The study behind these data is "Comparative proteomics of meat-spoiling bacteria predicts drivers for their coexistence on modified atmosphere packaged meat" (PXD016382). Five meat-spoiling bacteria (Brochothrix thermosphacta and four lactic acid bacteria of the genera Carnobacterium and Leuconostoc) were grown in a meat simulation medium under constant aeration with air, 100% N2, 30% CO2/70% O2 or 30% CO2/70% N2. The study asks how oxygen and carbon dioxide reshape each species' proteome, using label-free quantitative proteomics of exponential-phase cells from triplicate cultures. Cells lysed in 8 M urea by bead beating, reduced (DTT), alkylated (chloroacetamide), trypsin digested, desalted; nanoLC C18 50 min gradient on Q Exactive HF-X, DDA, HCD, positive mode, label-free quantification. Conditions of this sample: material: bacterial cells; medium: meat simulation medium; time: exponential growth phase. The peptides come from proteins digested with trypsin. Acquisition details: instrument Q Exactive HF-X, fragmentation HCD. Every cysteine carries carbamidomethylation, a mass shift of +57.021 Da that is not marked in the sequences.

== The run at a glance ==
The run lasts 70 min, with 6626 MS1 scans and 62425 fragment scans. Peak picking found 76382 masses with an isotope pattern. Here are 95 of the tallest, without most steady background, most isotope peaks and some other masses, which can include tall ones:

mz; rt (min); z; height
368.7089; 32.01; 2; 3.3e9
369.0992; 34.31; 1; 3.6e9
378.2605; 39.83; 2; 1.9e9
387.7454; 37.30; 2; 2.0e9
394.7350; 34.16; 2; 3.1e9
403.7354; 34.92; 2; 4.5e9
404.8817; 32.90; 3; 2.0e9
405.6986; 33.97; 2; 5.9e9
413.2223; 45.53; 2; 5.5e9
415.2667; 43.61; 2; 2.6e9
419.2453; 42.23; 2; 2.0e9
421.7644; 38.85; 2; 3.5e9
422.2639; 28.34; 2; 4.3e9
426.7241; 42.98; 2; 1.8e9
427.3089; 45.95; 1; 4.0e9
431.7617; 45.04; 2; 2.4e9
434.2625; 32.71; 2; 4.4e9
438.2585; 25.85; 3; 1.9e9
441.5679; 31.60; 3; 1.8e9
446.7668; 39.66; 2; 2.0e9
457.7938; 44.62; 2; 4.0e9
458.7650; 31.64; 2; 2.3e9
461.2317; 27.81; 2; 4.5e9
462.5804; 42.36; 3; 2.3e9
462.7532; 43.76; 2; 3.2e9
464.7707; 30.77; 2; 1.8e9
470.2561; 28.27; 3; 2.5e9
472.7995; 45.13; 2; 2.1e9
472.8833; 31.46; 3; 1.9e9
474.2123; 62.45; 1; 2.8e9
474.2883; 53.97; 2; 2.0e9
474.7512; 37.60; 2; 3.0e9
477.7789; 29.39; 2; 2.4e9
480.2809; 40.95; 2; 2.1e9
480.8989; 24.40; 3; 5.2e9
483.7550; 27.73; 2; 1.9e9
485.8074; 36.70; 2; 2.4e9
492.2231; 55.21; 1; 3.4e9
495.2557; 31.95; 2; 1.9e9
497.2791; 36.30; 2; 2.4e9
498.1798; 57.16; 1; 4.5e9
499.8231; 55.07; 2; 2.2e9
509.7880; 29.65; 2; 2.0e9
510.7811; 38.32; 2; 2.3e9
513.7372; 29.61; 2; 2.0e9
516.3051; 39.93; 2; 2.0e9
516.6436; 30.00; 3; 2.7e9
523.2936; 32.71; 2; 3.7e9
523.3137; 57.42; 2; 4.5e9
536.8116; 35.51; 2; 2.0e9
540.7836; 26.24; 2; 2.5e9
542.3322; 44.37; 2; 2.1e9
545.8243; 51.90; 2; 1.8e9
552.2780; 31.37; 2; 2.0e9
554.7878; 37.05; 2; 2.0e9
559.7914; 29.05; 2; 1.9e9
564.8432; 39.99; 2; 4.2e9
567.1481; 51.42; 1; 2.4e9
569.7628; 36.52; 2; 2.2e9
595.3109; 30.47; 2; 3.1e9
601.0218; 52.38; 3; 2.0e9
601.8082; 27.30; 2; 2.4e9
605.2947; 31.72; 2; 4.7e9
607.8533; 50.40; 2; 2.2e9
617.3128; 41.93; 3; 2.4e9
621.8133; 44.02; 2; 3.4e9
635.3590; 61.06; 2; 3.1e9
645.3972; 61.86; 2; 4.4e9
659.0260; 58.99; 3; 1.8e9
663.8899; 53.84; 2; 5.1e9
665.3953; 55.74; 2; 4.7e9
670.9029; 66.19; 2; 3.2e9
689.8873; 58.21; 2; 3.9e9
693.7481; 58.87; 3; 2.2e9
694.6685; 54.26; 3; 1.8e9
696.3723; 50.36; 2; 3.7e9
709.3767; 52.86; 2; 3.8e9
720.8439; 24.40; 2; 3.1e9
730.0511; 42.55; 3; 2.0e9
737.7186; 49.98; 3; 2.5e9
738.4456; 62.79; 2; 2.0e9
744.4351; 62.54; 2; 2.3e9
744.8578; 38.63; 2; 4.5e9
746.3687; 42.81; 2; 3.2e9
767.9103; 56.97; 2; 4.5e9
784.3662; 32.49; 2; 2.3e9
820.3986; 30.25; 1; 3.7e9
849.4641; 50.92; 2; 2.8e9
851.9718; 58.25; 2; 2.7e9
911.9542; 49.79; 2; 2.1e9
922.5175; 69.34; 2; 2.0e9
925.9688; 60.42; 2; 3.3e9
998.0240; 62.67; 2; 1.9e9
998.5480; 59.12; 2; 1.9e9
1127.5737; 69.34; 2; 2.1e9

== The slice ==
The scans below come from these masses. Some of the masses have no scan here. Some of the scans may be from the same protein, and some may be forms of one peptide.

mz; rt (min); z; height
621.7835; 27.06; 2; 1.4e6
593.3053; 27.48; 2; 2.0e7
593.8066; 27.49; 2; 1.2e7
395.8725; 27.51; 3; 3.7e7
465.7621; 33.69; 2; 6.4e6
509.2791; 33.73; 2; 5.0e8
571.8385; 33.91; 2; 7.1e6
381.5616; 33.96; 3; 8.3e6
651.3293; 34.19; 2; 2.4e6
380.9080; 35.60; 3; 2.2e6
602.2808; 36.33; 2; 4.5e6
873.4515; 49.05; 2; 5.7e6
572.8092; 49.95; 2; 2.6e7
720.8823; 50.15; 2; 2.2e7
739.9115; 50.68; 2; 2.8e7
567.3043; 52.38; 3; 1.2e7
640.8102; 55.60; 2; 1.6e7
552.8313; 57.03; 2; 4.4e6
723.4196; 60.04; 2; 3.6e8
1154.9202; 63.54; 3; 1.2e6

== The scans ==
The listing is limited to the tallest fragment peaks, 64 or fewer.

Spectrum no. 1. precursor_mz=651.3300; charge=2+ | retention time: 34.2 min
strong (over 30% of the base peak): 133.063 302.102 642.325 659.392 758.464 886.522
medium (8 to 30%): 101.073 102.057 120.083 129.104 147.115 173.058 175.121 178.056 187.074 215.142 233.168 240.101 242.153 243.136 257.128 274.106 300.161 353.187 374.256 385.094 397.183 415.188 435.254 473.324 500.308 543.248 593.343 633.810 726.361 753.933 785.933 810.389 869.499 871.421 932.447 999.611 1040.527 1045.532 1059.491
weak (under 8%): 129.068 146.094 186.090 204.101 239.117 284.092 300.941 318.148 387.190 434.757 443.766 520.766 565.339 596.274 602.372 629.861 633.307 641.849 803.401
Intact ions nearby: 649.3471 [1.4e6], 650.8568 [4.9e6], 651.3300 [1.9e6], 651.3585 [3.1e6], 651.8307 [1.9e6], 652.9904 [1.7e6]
Possible sequences: {"QQLEDKLEGGAN": "good"}
Ion assignments:
642.325 → p-H2O^2+
133.063 → y1
240.101 → b2-NH3
543.248 → y6-NH3
102.057 → immonium E
353.187 → b3-NH3
187.074 → y2-NH3
932.447 → y9
1045.532 → y10
101.073 → a1
257.128 → b2
239.117 → b2-H2O
204.101 → y2
803.401 → y8
318.148 → y4
186.090 → y2-H2O
596.274 → b5-H2O

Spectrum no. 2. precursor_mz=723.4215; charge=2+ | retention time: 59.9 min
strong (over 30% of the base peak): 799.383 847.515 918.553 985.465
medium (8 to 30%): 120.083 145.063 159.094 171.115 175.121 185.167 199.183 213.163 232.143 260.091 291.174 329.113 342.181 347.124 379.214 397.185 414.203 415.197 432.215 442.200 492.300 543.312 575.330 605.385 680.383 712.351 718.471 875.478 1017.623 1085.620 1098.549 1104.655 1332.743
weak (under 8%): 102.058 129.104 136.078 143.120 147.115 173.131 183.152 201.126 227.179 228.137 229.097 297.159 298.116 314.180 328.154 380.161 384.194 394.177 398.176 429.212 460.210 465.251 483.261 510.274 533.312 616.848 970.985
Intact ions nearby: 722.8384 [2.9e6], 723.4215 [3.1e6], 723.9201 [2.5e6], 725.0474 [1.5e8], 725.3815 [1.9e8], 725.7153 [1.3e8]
Possible sequences: {"IGGNSVAEIIIFGR": "firm"}
Ion assignments:
918.553 → y8
847.515 → y7
1017.623 → y9
605.385 → y5
379.214 → y3
492.300 → y4
718.471 → y6
1104.655 → y10
120.083 → immonium F
175.121 → y1
199.183 → internal II-CO
232.143 → y2
342.181 → b4
1332.743 → y13
171.115 → b2
510.274 → b6-H2O
228.137 → b3
227.179 → internal II
143.120 → a2
429.212 → b5
229.097 → internal GGN
102.058 → immonium E
Another precursor seems to contribute: SGDSLWSNFFER (2+), giving b2 145.063, b3 260.091, b4 347.124, b5 460.210, y5 712.351, y6 799.383, y7 985.465, y8 1098.549

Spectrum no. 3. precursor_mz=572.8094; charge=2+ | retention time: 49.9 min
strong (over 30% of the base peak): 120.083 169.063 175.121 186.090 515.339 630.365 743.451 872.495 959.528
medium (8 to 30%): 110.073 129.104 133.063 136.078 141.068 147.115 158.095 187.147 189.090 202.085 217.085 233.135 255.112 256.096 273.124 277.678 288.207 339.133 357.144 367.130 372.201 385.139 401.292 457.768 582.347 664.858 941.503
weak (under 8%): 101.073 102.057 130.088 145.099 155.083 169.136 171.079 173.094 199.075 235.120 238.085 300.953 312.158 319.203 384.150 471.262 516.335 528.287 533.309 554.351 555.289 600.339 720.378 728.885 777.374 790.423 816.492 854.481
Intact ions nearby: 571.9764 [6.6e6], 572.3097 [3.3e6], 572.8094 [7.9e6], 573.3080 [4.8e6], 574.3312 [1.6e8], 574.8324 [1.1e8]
Possible sequences: {"ANSELDNLLR": "firm"}
Ion assignments:
743.451 → y6
959.528 → y8
630.365 → y5
186.090 → b2
515.339 → y4
175.121 → y1
872.495 → y7
169.063 → b2-NH3
217.085 → internal SE
288.207 → y2
273.124 → b3
385.139 → b4-NH3
255.112 → b3-H2O
158.095 → a2
202.085 → internal NS
189.090 → internal SE-CO
256.096 → b3-NH3
401.292 → y3
471.262 → y8-H2O^2+
102.057 → immonium E
199.075 → internal SE-H2O
854.481 → y7-H2O
528.287 → y9-H2O^2+

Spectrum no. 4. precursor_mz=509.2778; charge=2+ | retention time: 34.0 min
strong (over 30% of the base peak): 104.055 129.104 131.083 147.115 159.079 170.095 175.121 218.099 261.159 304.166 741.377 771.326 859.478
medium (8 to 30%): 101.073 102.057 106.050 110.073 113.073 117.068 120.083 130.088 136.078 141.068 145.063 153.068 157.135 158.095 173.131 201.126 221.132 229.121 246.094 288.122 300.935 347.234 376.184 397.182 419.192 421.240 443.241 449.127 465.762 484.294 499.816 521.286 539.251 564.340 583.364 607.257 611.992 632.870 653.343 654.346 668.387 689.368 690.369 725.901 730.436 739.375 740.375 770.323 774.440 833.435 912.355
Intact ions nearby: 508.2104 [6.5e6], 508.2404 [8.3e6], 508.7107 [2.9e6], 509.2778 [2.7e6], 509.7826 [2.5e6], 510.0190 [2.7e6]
Possible sequences: {"SAEFVHSLK": "firm"}
Ion assignments:
131.083 → a2
159.079 → b2
129.104 → y1-H2O
147.115 → y1
859.478 → y7
730.436 → y6
484.294 → y4
421.240 → y7-H2O^2+
130.088 → y1-NH3
120.083 → immonium F
110.073 → immonium H
583.364 → y5
288.122 → b3
347.234 → y3
102.057 → immonium E
465.762 → y8^2+
141.068 → b2-H2O

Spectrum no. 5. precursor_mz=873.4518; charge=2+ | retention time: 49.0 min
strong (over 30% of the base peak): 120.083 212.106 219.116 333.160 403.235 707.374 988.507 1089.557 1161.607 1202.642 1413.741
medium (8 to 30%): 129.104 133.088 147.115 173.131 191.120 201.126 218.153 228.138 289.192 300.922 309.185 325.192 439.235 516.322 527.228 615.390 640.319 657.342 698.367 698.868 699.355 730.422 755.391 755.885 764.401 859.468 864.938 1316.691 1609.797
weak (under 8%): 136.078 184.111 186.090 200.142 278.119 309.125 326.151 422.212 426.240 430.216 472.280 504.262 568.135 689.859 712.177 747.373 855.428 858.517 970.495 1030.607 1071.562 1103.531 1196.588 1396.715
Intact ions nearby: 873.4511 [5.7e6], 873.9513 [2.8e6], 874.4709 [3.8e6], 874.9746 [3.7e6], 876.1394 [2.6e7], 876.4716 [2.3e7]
Possible sequences: {"FANPNLTEEDVINAAK": "firm"}
Ion assignments:
707.374 → y13^2+
1089.557 → y10
120.083 → immonium F
1413.741 → y13
219.116 → b2
212.106 → internal NP
333.160 → b3
988.507 → y9
1202.642 → y11
403.235 → y4
325.192 → internal PNL
859.468 → y8
191.120 → a2
516.322 → y5
698.868 → y13-NH3^2+
730.422 → y7
218.153 → y2
1316.691 → y12
764.401 → y14^2+
615.390 → y6
147.115 → y1
657.342 → b6
289.192 → y3
698.367 → y13-H2O^2+
129.104 → y1-H2O
755.885 → y14-NH3^2+
527.228 → b5-NH3
640.319 → b6-NH3
864.938 → p-NH3^2+
228.138 → internal NL
201.126 → y2-NH3
755.391 → y14-H2O^2+
439.235 → internal NPNL
970.495 → y9-H2O
326.151 → internal NPN
200.142 → y2-H2O
430.216 → b4
1396.715 → y13-NH3
184.111 → internal NP-CO
426.240 → internal PNLT
186.090 → internal AN

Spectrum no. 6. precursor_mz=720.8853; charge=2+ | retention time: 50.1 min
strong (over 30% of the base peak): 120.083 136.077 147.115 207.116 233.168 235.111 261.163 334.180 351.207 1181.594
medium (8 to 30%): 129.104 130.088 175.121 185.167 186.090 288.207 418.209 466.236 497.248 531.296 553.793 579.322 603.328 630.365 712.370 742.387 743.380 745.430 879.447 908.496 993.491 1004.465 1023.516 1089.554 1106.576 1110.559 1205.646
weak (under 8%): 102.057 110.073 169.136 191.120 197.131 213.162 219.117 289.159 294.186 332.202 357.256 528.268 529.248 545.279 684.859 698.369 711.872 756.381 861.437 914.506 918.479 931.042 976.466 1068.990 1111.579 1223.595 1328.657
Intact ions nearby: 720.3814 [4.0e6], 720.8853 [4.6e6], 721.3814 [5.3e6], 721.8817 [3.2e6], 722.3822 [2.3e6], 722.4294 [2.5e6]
Possible sequences: no confident match

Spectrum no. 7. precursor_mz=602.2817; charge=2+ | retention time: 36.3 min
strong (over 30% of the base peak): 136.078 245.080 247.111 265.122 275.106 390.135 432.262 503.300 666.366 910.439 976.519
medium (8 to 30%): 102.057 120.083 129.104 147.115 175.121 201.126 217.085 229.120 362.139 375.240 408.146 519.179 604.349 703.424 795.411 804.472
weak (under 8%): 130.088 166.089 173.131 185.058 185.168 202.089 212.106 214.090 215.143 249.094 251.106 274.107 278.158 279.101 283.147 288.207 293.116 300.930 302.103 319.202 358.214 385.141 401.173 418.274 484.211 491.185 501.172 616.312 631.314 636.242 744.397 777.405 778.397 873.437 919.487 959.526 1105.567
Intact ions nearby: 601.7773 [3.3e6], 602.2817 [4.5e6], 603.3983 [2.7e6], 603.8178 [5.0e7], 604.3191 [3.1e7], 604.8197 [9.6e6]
Possible sequences: {"EYDEYAGSIR via the M+1 peak": "firm"}
Ion assignments:
503.300 → y5
666.366 → y6
265.122 → a2
432.262 → y4
910.439 → y8
245.080 → internal DE
136.078 → immonium Y
390.135 → b3-H2O
275.106 → b2-H2O
201.126 → internal SI
795.411 → y7
175.121 → y1
102.057 → a1
519.179 → b4-H2O
408.146 → b3
217.085 → internal DE-CO
375.240 → y3
777.405 → y7-H2O
293.116 → b2
358.214 → y3-NH3
288.207 → y2
279.101 → internal YD
173.131 → internal SI-CO
251.106 → internal YD-CO

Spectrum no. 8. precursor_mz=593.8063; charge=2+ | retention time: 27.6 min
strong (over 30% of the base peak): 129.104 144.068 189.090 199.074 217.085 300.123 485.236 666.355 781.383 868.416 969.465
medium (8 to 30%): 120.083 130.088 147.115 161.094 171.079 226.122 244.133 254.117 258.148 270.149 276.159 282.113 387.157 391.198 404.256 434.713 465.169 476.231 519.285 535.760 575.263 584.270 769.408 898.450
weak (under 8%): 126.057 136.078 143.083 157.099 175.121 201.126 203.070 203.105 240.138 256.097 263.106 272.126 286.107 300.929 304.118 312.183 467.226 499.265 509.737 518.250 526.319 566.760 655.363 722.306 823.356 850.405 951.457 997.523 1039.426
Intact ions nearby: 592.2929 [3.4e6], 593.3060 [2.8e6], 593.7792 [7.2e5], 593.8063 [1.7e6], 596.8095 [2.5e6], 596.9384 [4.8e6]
Possible sequences: {"TSVENETLHR via the M+1 peak": "firm"}
Ion assignments:
189.090 → b2
898.450 → y7
171.079 → b2-H2O
161.094 → a2
769.408 → y6
270.149 → b3-H2O
499.265 → y8^2+
312.183 → y2
175.121 → y1
526.319 → y4
997.523 → y8
655.363 → y5

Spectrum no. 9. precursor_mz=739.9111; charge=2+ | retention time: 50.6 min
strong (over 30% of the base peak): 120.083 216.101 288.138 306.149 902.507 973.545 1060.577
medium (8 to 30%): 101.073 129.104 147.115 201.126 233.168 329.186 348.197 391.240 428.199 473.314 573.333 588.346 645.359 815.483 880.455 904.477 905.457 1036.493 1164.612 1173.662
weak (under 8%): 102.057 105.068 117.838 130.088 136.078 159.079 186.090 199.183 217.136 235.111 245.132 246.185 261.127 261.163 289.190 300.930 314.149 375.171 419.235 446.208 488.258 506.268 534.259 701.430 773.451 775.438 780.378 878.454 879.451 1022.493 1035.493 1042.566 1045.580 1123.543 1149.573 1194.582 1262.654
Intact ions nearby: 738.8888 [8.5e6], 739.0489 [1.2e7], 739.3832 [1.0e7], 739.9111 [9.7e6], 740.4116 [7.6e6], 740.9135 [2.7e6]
Possible sequences: {"ASFISASNIDGGIVK": "good"}
Ion assignments:
1060.577 → y11
288.138 → b3-H2O
120.083 → immonium F
306.149 → b3
902.507 → y9
973.545 → y10
233.168 → internal FI-CO
473.314 → y5
147.115 → y1
1173.662 → y12
588.346 → y6
129.104 → y1-H2O
391.240 → a4
348.197 → internal SFI
201.126 → internal IS
701.430 → y7
246.185 → y2
419.235 → b4
130.088 → y1-NH3
261.163 → internal FI
159.079 → b2
1042.566 → y11-H2O
506.268 → b5
235.111 → internal SF
488.258 → b5-H2O

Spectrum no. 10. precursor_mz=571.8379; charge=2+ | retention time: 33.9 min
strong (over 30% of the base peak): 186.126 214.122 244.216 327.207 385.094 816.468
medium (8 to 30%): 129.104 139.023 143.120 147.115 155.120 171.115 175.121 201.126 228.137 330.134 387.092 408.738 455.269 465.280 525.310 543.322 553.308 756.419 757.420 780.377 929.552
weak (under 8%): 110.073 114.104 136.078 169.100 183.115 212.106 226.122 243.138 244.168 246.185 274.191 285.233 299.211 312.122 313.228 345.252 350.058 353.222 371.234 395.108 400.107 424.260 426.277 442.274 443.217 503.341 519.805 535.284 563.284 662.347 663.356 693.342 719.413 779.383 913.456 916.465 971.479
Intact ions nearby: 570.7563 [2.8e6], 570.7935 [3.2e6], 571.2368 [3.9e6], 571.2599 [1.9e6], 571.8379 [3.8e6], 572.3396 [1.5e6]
Possible sequences: {"NVLPSESLKR": "good"}
Ion assignments:
816.468 → y7
214.122 → b2
186.126 → a2
327.207 → b3
408.738 → y7^2+
929.552 → y8
465.280 → y8^2+
175.121 → y1
299.211 → a3
719.413 → y6
424.260 → b4
503.341 → y4

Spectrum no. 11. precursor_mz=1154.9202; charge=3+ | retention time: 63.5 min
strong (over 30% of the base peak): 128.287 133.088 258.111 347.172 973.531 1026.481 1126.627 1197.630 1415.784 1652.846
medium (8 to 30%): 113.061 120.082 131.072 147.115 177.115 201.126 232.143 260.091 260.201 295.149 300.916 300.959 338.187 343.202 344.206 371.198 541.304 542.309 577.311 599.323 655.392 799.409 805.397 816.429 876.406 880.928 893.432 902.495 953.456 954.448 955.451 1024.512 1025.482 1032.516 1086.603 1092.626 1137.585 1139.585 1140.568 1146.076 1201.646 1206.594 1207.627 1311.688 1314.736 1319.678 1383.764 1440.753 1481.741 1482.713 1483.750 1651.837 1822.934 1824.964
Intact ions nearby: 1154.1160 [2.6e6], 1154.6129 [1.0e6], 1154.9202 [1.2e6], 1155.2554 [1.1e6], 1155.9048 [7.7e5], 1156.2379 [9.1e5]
Possible sequences: {"GSASYNRVEELLSESSSIIENPNAVQELVN[Deamidated]GR": "good"}
Ion assignments:
1197.630 → y11
347.172 → y3
232.143 → y2
1311.688 → y12
1319.678 → b12
816.429 → y7
599.323 → y11^2+
1206.594 → b11
1822.934 → y17-H2O
799.409 → y7-NH3

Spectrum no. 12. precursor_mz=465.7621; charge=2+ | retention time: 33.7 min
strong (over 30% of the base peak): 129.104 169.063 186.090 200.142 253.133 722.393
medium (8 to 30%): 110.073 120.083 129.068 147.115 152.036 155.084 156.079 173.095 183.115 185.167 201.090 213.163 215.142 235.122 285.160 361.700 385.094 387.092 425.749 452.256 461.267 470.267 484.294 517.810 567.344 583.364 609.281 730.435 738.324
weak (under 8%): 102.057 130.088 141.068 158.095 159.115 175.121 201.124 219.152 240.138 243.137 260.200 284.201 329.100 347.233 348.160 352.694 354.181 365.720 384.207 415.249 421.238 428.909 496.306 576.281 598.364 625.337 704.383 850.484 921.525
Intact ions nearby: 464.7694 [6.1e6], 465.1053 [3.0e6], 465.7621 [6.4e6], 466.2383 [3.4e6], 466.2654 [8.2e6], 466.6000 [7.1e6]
Against scan 4, the neutral mass is about 87.03 Da lighter. The peaks in common include scan 4's y1, y3, y4, y5 and y6. Moved by the same mass: that scan's b3 to 201.090 (b2 here).
Possible sequences: {"AEFVHSLK": "firm"}
Ion assignments:
129.104 → y1-H2O
173.095 → a2
730.435 → y6
201.090 → b2
110.073 → immonium H
120.083 → immonium F
484.294 → y4
147.115 → y1
583.364 → y5
421.238 → y7-H2O^2+
365.720 → y6^2+
130.088 → y1-NH3
347.233 → y3
102.057 → immonium E
260.200 → y2
348.160 → b3

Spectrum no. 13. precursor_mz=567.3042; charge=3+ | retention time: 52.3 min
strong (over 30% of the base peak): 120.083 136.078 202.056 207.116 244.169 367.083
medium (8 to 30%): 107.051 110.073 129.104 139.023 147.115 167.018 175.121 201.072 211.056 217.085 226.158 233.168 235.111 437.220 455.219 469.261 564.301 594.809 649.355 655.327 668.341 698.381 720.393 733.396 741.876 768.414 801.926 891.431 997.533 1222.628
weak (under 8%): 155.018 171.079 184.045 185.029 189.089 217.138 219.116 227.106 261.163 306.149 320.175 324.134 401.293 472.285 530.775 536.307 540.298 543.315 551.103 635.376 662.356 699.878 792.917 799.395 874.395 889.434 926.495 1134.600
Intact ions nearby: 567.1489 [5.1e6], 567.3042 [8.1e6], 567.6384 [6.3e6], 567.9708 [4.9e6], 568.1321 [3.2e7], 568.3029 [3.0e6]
Possible sequences: {"AYAFIHAN[Deamidated]IPEIDPK": "firm"}
Ion assignments:
244.169 → y2
136.078 → immonium Y
207.116 → a2
120.083 → immonium F
235.111 → b2
455.219 → internal N[Deamidated]IPE
698.381 → y6
733.396 → y13^2+
233.168 → internal FI-CO
110.073 → immonium H
129.104 → y1-H2O
226.158 → y2-H2O
997.533 → y9
147.115 → y1
437.220 → internal IHAN[Deamidated]
469.261 → internal AFIH
889.434 → b8
227.106 → internal PE
261.163 → internal FI
219.116 → internal AF
324.134 → internal HAN[Deamidated]
306.149 → b3
926.495 → y8
1134.600 → y10
472.285 → y4

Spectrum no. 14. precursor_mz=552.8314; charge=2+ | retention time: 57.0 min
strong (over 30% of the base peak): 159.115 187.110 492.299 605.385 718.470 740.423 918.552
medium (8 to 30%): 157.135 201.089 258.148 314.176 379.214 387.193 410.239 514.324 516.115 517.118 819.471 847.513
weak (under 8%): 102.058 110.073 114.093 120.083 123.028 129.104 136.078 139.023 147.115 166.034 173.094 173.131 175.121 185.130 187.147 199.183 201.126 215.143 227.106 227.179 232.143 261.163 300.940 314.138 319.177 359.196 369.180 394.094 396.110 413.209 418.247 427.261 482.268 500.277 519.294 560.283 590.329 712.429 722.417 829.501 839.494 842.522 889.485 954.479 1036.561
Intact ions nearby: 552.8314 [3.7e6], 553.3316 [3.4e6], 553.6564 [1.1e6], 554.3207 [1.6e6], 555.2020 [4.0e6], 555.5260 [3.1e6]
Relative to scan 2, the neutral mass is about 341.18 Da lighter. Recurring here: that scan's y1, y2, y3, y4, y5, y6, y7 and y8.
Possible sequences: {"SVAEIIIFGR": "firm"}
Ion assignments:
159.115 → a2
918.552 → y8
605.385 → y5
187.110 → b2
718.470 → y6
492.299 → y4
847.513 → y7
201.089 → internal AE
258.148 → b3
387.193 → b4
379.214 → y3
314.176 → internal AEI
232.143 → y2
173.094 → internal AE-CO
120.083 → immonium F
175.121 → y1
227.179 → internal II
482.268 → b5-H2O
359.196 → a4
369.180 → b4-H2O
199.183 → internal II-CO
500.277 → b5
427.261 → internal AEII
102.058 → immonium E
829.501 → y7-H2O
261.163 → internal IF

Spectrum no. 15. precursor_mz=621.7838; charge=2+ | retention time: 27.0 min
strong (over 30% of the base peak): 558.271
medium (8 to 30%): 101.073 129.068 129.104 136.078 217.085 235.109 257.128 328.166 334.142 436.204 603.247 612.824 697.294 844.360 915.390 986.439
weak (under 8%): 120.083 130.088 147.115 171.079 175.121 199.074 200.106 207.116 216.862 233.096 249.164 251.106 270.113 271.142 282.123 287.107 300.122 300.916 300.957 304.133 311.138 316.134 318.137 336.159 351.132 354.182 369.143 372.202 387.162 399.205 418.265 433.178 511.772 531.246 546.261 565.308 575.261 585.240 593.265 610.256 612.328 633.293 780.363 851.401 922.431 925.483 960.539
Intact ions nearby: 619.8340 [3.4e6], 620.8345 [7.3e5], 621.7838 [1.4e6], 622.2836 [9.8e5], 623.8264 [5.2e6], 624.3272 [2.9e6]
Possible sequences: {"GAQAAFSSM[Oxidation]NDK": "firm"}
Ion assignments:
101.073 → a2
257.128 → b3
129.104 → y1-H2O
844.360 → y7
697.294 → y6
915.390 → y8
129.068 → b2
986.439 → y9
328.166 → b4
780.363 → y7-CH4SO
147.115 → y1
311.138 → b4-NH3
851.401 → y8-CH4SO
593.265 → y11^2+
610.256 → y5
130.088 → y1-NH3
399.205 → b5
271.142 → internal AQA
120.083 → immonium F
633.293 → b7
546.261 → y5-CH4SO

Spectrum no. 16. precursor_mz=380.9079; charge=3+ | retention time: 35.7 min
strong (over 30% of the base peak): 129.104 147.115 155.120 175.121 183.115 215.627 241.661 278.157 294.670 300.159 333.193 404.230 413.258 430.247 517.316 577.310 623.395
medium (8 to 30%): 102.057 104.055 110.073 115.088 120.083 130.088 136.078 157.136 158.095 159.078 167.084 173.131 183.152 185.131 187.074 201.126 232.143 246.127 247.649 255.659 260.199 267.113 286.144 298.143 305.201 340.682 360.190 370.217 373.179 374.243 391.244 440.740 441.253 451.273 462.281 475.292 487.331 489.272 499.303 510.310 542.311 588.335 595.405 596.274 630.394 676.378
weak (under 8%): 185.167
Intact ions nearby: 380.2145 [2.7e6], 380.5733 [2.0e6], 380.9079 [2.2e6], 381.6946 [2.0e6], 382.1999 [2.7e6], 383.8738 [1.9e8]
Possible sequences: {"AKGGVPIIATGR via the M+1 peak": "firm"}
Ion assignments:
404.230 → y4
517.316 → y5
333.193 → y3
183.115 → b2-NH3
623.395 → b7
175.121 → y1
413.258 → b5
255.659 → b6^2+
510.310 → b6
120.083 → b3-H2O^2+
158.095 → y1-NH3
595.405 → a7
499.303 → y5-H2O
232.143 → y2

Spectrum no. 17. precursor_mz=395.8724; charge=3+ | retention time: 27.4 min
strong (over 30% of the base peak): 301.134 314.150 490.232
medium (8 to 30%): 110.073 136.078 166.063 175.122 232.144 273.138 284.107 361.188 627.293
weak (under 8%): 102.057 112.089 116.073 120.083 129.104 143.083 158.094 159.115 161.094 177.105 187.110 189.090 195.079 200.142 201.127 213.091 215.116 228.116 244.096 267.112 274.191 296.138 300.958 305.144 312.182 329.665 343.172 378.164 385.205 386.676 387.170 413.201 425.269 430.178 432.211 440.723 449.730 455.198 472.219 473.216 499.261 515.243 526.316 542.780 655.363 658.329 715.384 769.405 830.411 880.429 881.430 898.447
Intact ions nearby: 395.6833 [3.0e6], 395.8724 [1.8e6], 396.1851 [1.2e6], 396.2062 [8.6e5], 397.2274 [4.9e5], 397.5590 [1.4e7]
Possible sequences: {"TSVENETLHR": "firm"}
Ion assignments:
110.073 → immonium H
175.122 → y1
161.094 → a2
769.405 → y6
526.316 → y4
440.723 → y7-H2O^2+
898.447 → y7
312.182 → y2
425.269 → y3
189.090 → b2
102.057 → immonium E
499.261 → y8^2+
655.363 → y5
449.730 → y7^2+
112.089 → immonium R-NH3
158.094 → y1-NH3
385.205 → y6^2+
542.780 → y9^2+
881.430 → y7-NH3
880.429 → y7-H2O

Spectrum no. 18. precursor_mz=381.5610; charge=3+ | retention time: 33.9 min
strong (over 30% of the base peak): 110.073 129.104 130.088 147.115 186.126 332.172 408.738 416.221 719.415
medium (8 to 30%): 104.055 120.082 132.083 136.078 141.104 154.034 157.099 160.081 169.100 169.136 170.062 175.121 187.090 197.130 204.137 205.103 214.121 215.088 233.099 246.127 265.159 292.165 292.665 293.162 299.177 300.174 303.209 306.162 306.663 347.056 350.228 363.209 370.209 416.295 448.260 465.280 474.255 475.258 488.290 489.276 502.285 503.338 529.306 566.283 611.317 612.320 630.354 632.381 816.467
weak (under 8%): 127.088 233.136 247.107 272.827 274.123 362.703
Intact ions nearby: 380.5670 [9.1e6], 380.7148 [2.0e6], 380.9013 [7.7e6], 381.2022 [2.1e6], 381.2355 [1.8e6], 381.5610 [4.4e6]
The same neutral mass as scan 10, at another charge and at about the same time. Shared peaks include scan 10's b2, y1, y4, y6, y7, y7^2+ and y8^2+.
Possible sequences: {"NVLPSESLKR": "firm"}
Ion assignments:
408.738 → y7^2+
186.126 → a2
719.415 → y6
214.121 → b2
503.338 → y4
632.381 → y5
175.121 → y1
816.467 → y7
465.280 → y8^2+
272.827 → y7^3+
Another precursor seems to contribute: RVMSHLLGVK (3+), giving y1 147.115, y3 303.209, y4 416.295, b4 474.255, b5 611.317

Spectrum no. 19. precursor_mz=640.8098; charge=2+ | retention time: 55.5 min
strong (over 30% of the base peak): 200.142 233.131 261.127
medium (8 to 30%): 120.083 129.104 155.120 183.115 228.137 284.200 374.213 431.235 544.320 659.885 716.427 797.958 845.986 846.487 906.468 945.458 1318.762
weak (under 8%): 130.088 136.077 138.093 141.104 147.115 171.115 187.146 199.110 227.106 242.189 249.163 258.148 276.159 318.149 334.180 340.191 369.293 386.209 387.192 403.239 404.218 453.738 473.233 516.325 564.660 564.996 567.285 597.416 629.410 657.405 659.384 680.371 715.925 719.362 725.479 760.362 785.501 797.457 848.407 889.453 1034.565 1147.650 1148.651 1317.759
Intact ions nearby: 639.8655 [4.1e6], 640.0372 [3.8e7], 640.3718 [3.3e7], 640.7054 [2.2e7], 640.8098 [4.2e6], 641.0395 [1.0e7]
Possible sequences: {"TSFPEFSFYR": "good"}
Ion assignments:
120.083 → immonium F
945.458 → y7
136.077 → immonium Y
473.233 → y7^2+
318.149 → b3-H2O
719.362 → y5
848.407 → y6

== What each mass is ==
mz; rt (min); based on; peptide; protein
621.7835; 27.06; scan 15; GAQAAFSSM[Oxidation]NDK; ABC transporter transmembrane domain-containing protein (A0AAW9K1C0)
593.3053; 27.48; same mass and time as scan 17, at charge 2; TSVENETLHR; Cof-type HAD-IIB family hydrolase (A0AAW9JXT6)
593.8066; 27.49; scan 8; TSVENETLHR via the M+1 peak; Cof-type HAD-IIB family hydrolase (A0AAW9JXT6)
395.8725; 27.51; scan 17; TSVENETLHR; Cof-type HAD-IIB family hydrolase (A0AAW9JXT6)
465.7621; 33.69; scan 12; AEFVHSLK; Flavocytochrome c (A0AAW9K2B2)
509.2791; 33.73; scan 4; SAEFVHSLK; Flavocytochrome c (A0AAW9K2B2)
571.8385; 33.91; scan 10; NVLPSESLKR; Cof-type HAD-IIB family hydrolase (A0AAW9JXT6)
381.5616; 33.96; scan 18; NVLPSESLKR; Cof-type HAD-IIB family hydrolase (A0AAW9JXT6)
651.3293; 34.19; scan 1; QQLEDKLEGGAN; ABC transporter transmembrane domain-containing protein (A0AAW9K1C0)
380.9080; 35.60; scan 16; AKGGVPIIATGR via the M+1 peak; Cof-type HAD-IIB family hydrolase (A0AAW9JXT6)
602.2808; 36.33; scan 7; EYDEYAGSIR via the M+1 peak; ABC transporter transmembrane domain-containing protein (A0AAW9K1C0)
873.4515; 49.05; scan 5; FANPNLTEEDVINAAK; ABC transporter transmembrane domain-containing protein (A0AAW9K1C0)
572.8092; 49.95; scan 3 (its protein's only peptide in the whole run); ANSELDNLLR; AI-2E family transporter (A0AAW9JRV3) (rests on one peptide)
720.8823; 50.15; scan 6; no label; -
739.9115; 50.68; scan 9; ASFISASNIDGGIVK; Cof-type HAD-IIB family hydrolase (A0AAW9JXT6)
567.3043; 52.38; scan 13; AYAFIHAN[Deamidated]IPEIDPK; Cof-type HAD-IIB family hydrolase (A0AAW9JXT6)
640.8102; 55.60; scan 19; TSFPEFSFYR; Cof-type HAD-IIB family hydrolase (A0AAW9JXT6)
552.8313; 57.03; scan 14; SVAEIIIFGR; Flavocytochrome c (A0AAW9K2B2)
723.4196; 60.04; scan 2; IGGNSVAEIIIFGR; Flavocytochrome c (A0AAW9K2B2)
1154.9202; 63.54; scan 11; GSASYNRVEELLSESSSIIENPNAVQELVN[Deamidated]GR; ABC transporter transmembrane domain-containing protein (A0AAW9K1C0)

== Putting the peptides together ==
- Scans 1, 5, 7, 11 and 15: 5 peptides of ABC transporter transmembrane domain-containing protein (RAK27_05750, A0AAW9K1C0). These scans cover residues 188-199, 304-335, 386-395, 433-448 and 572-583 of its 583 residues.
- Scans 2, 4, 12 and 14: 4 peptides of Flavocytochrome c (RAK27_07835, A0AAW9K2B2). These scans cover residues 483-496 and 502-510 of its 510 residues.
- Scans 8, 9, 10, 13, 16, 17, 18 and 19: 6 peptides of Cof-type HAD-IIB family hydrolase (RAK27_00680, A0AAW9JXT6). These scans cover residues 35-46, 81-90, 112-136, 161-170 and 236-250 of its 258 residues.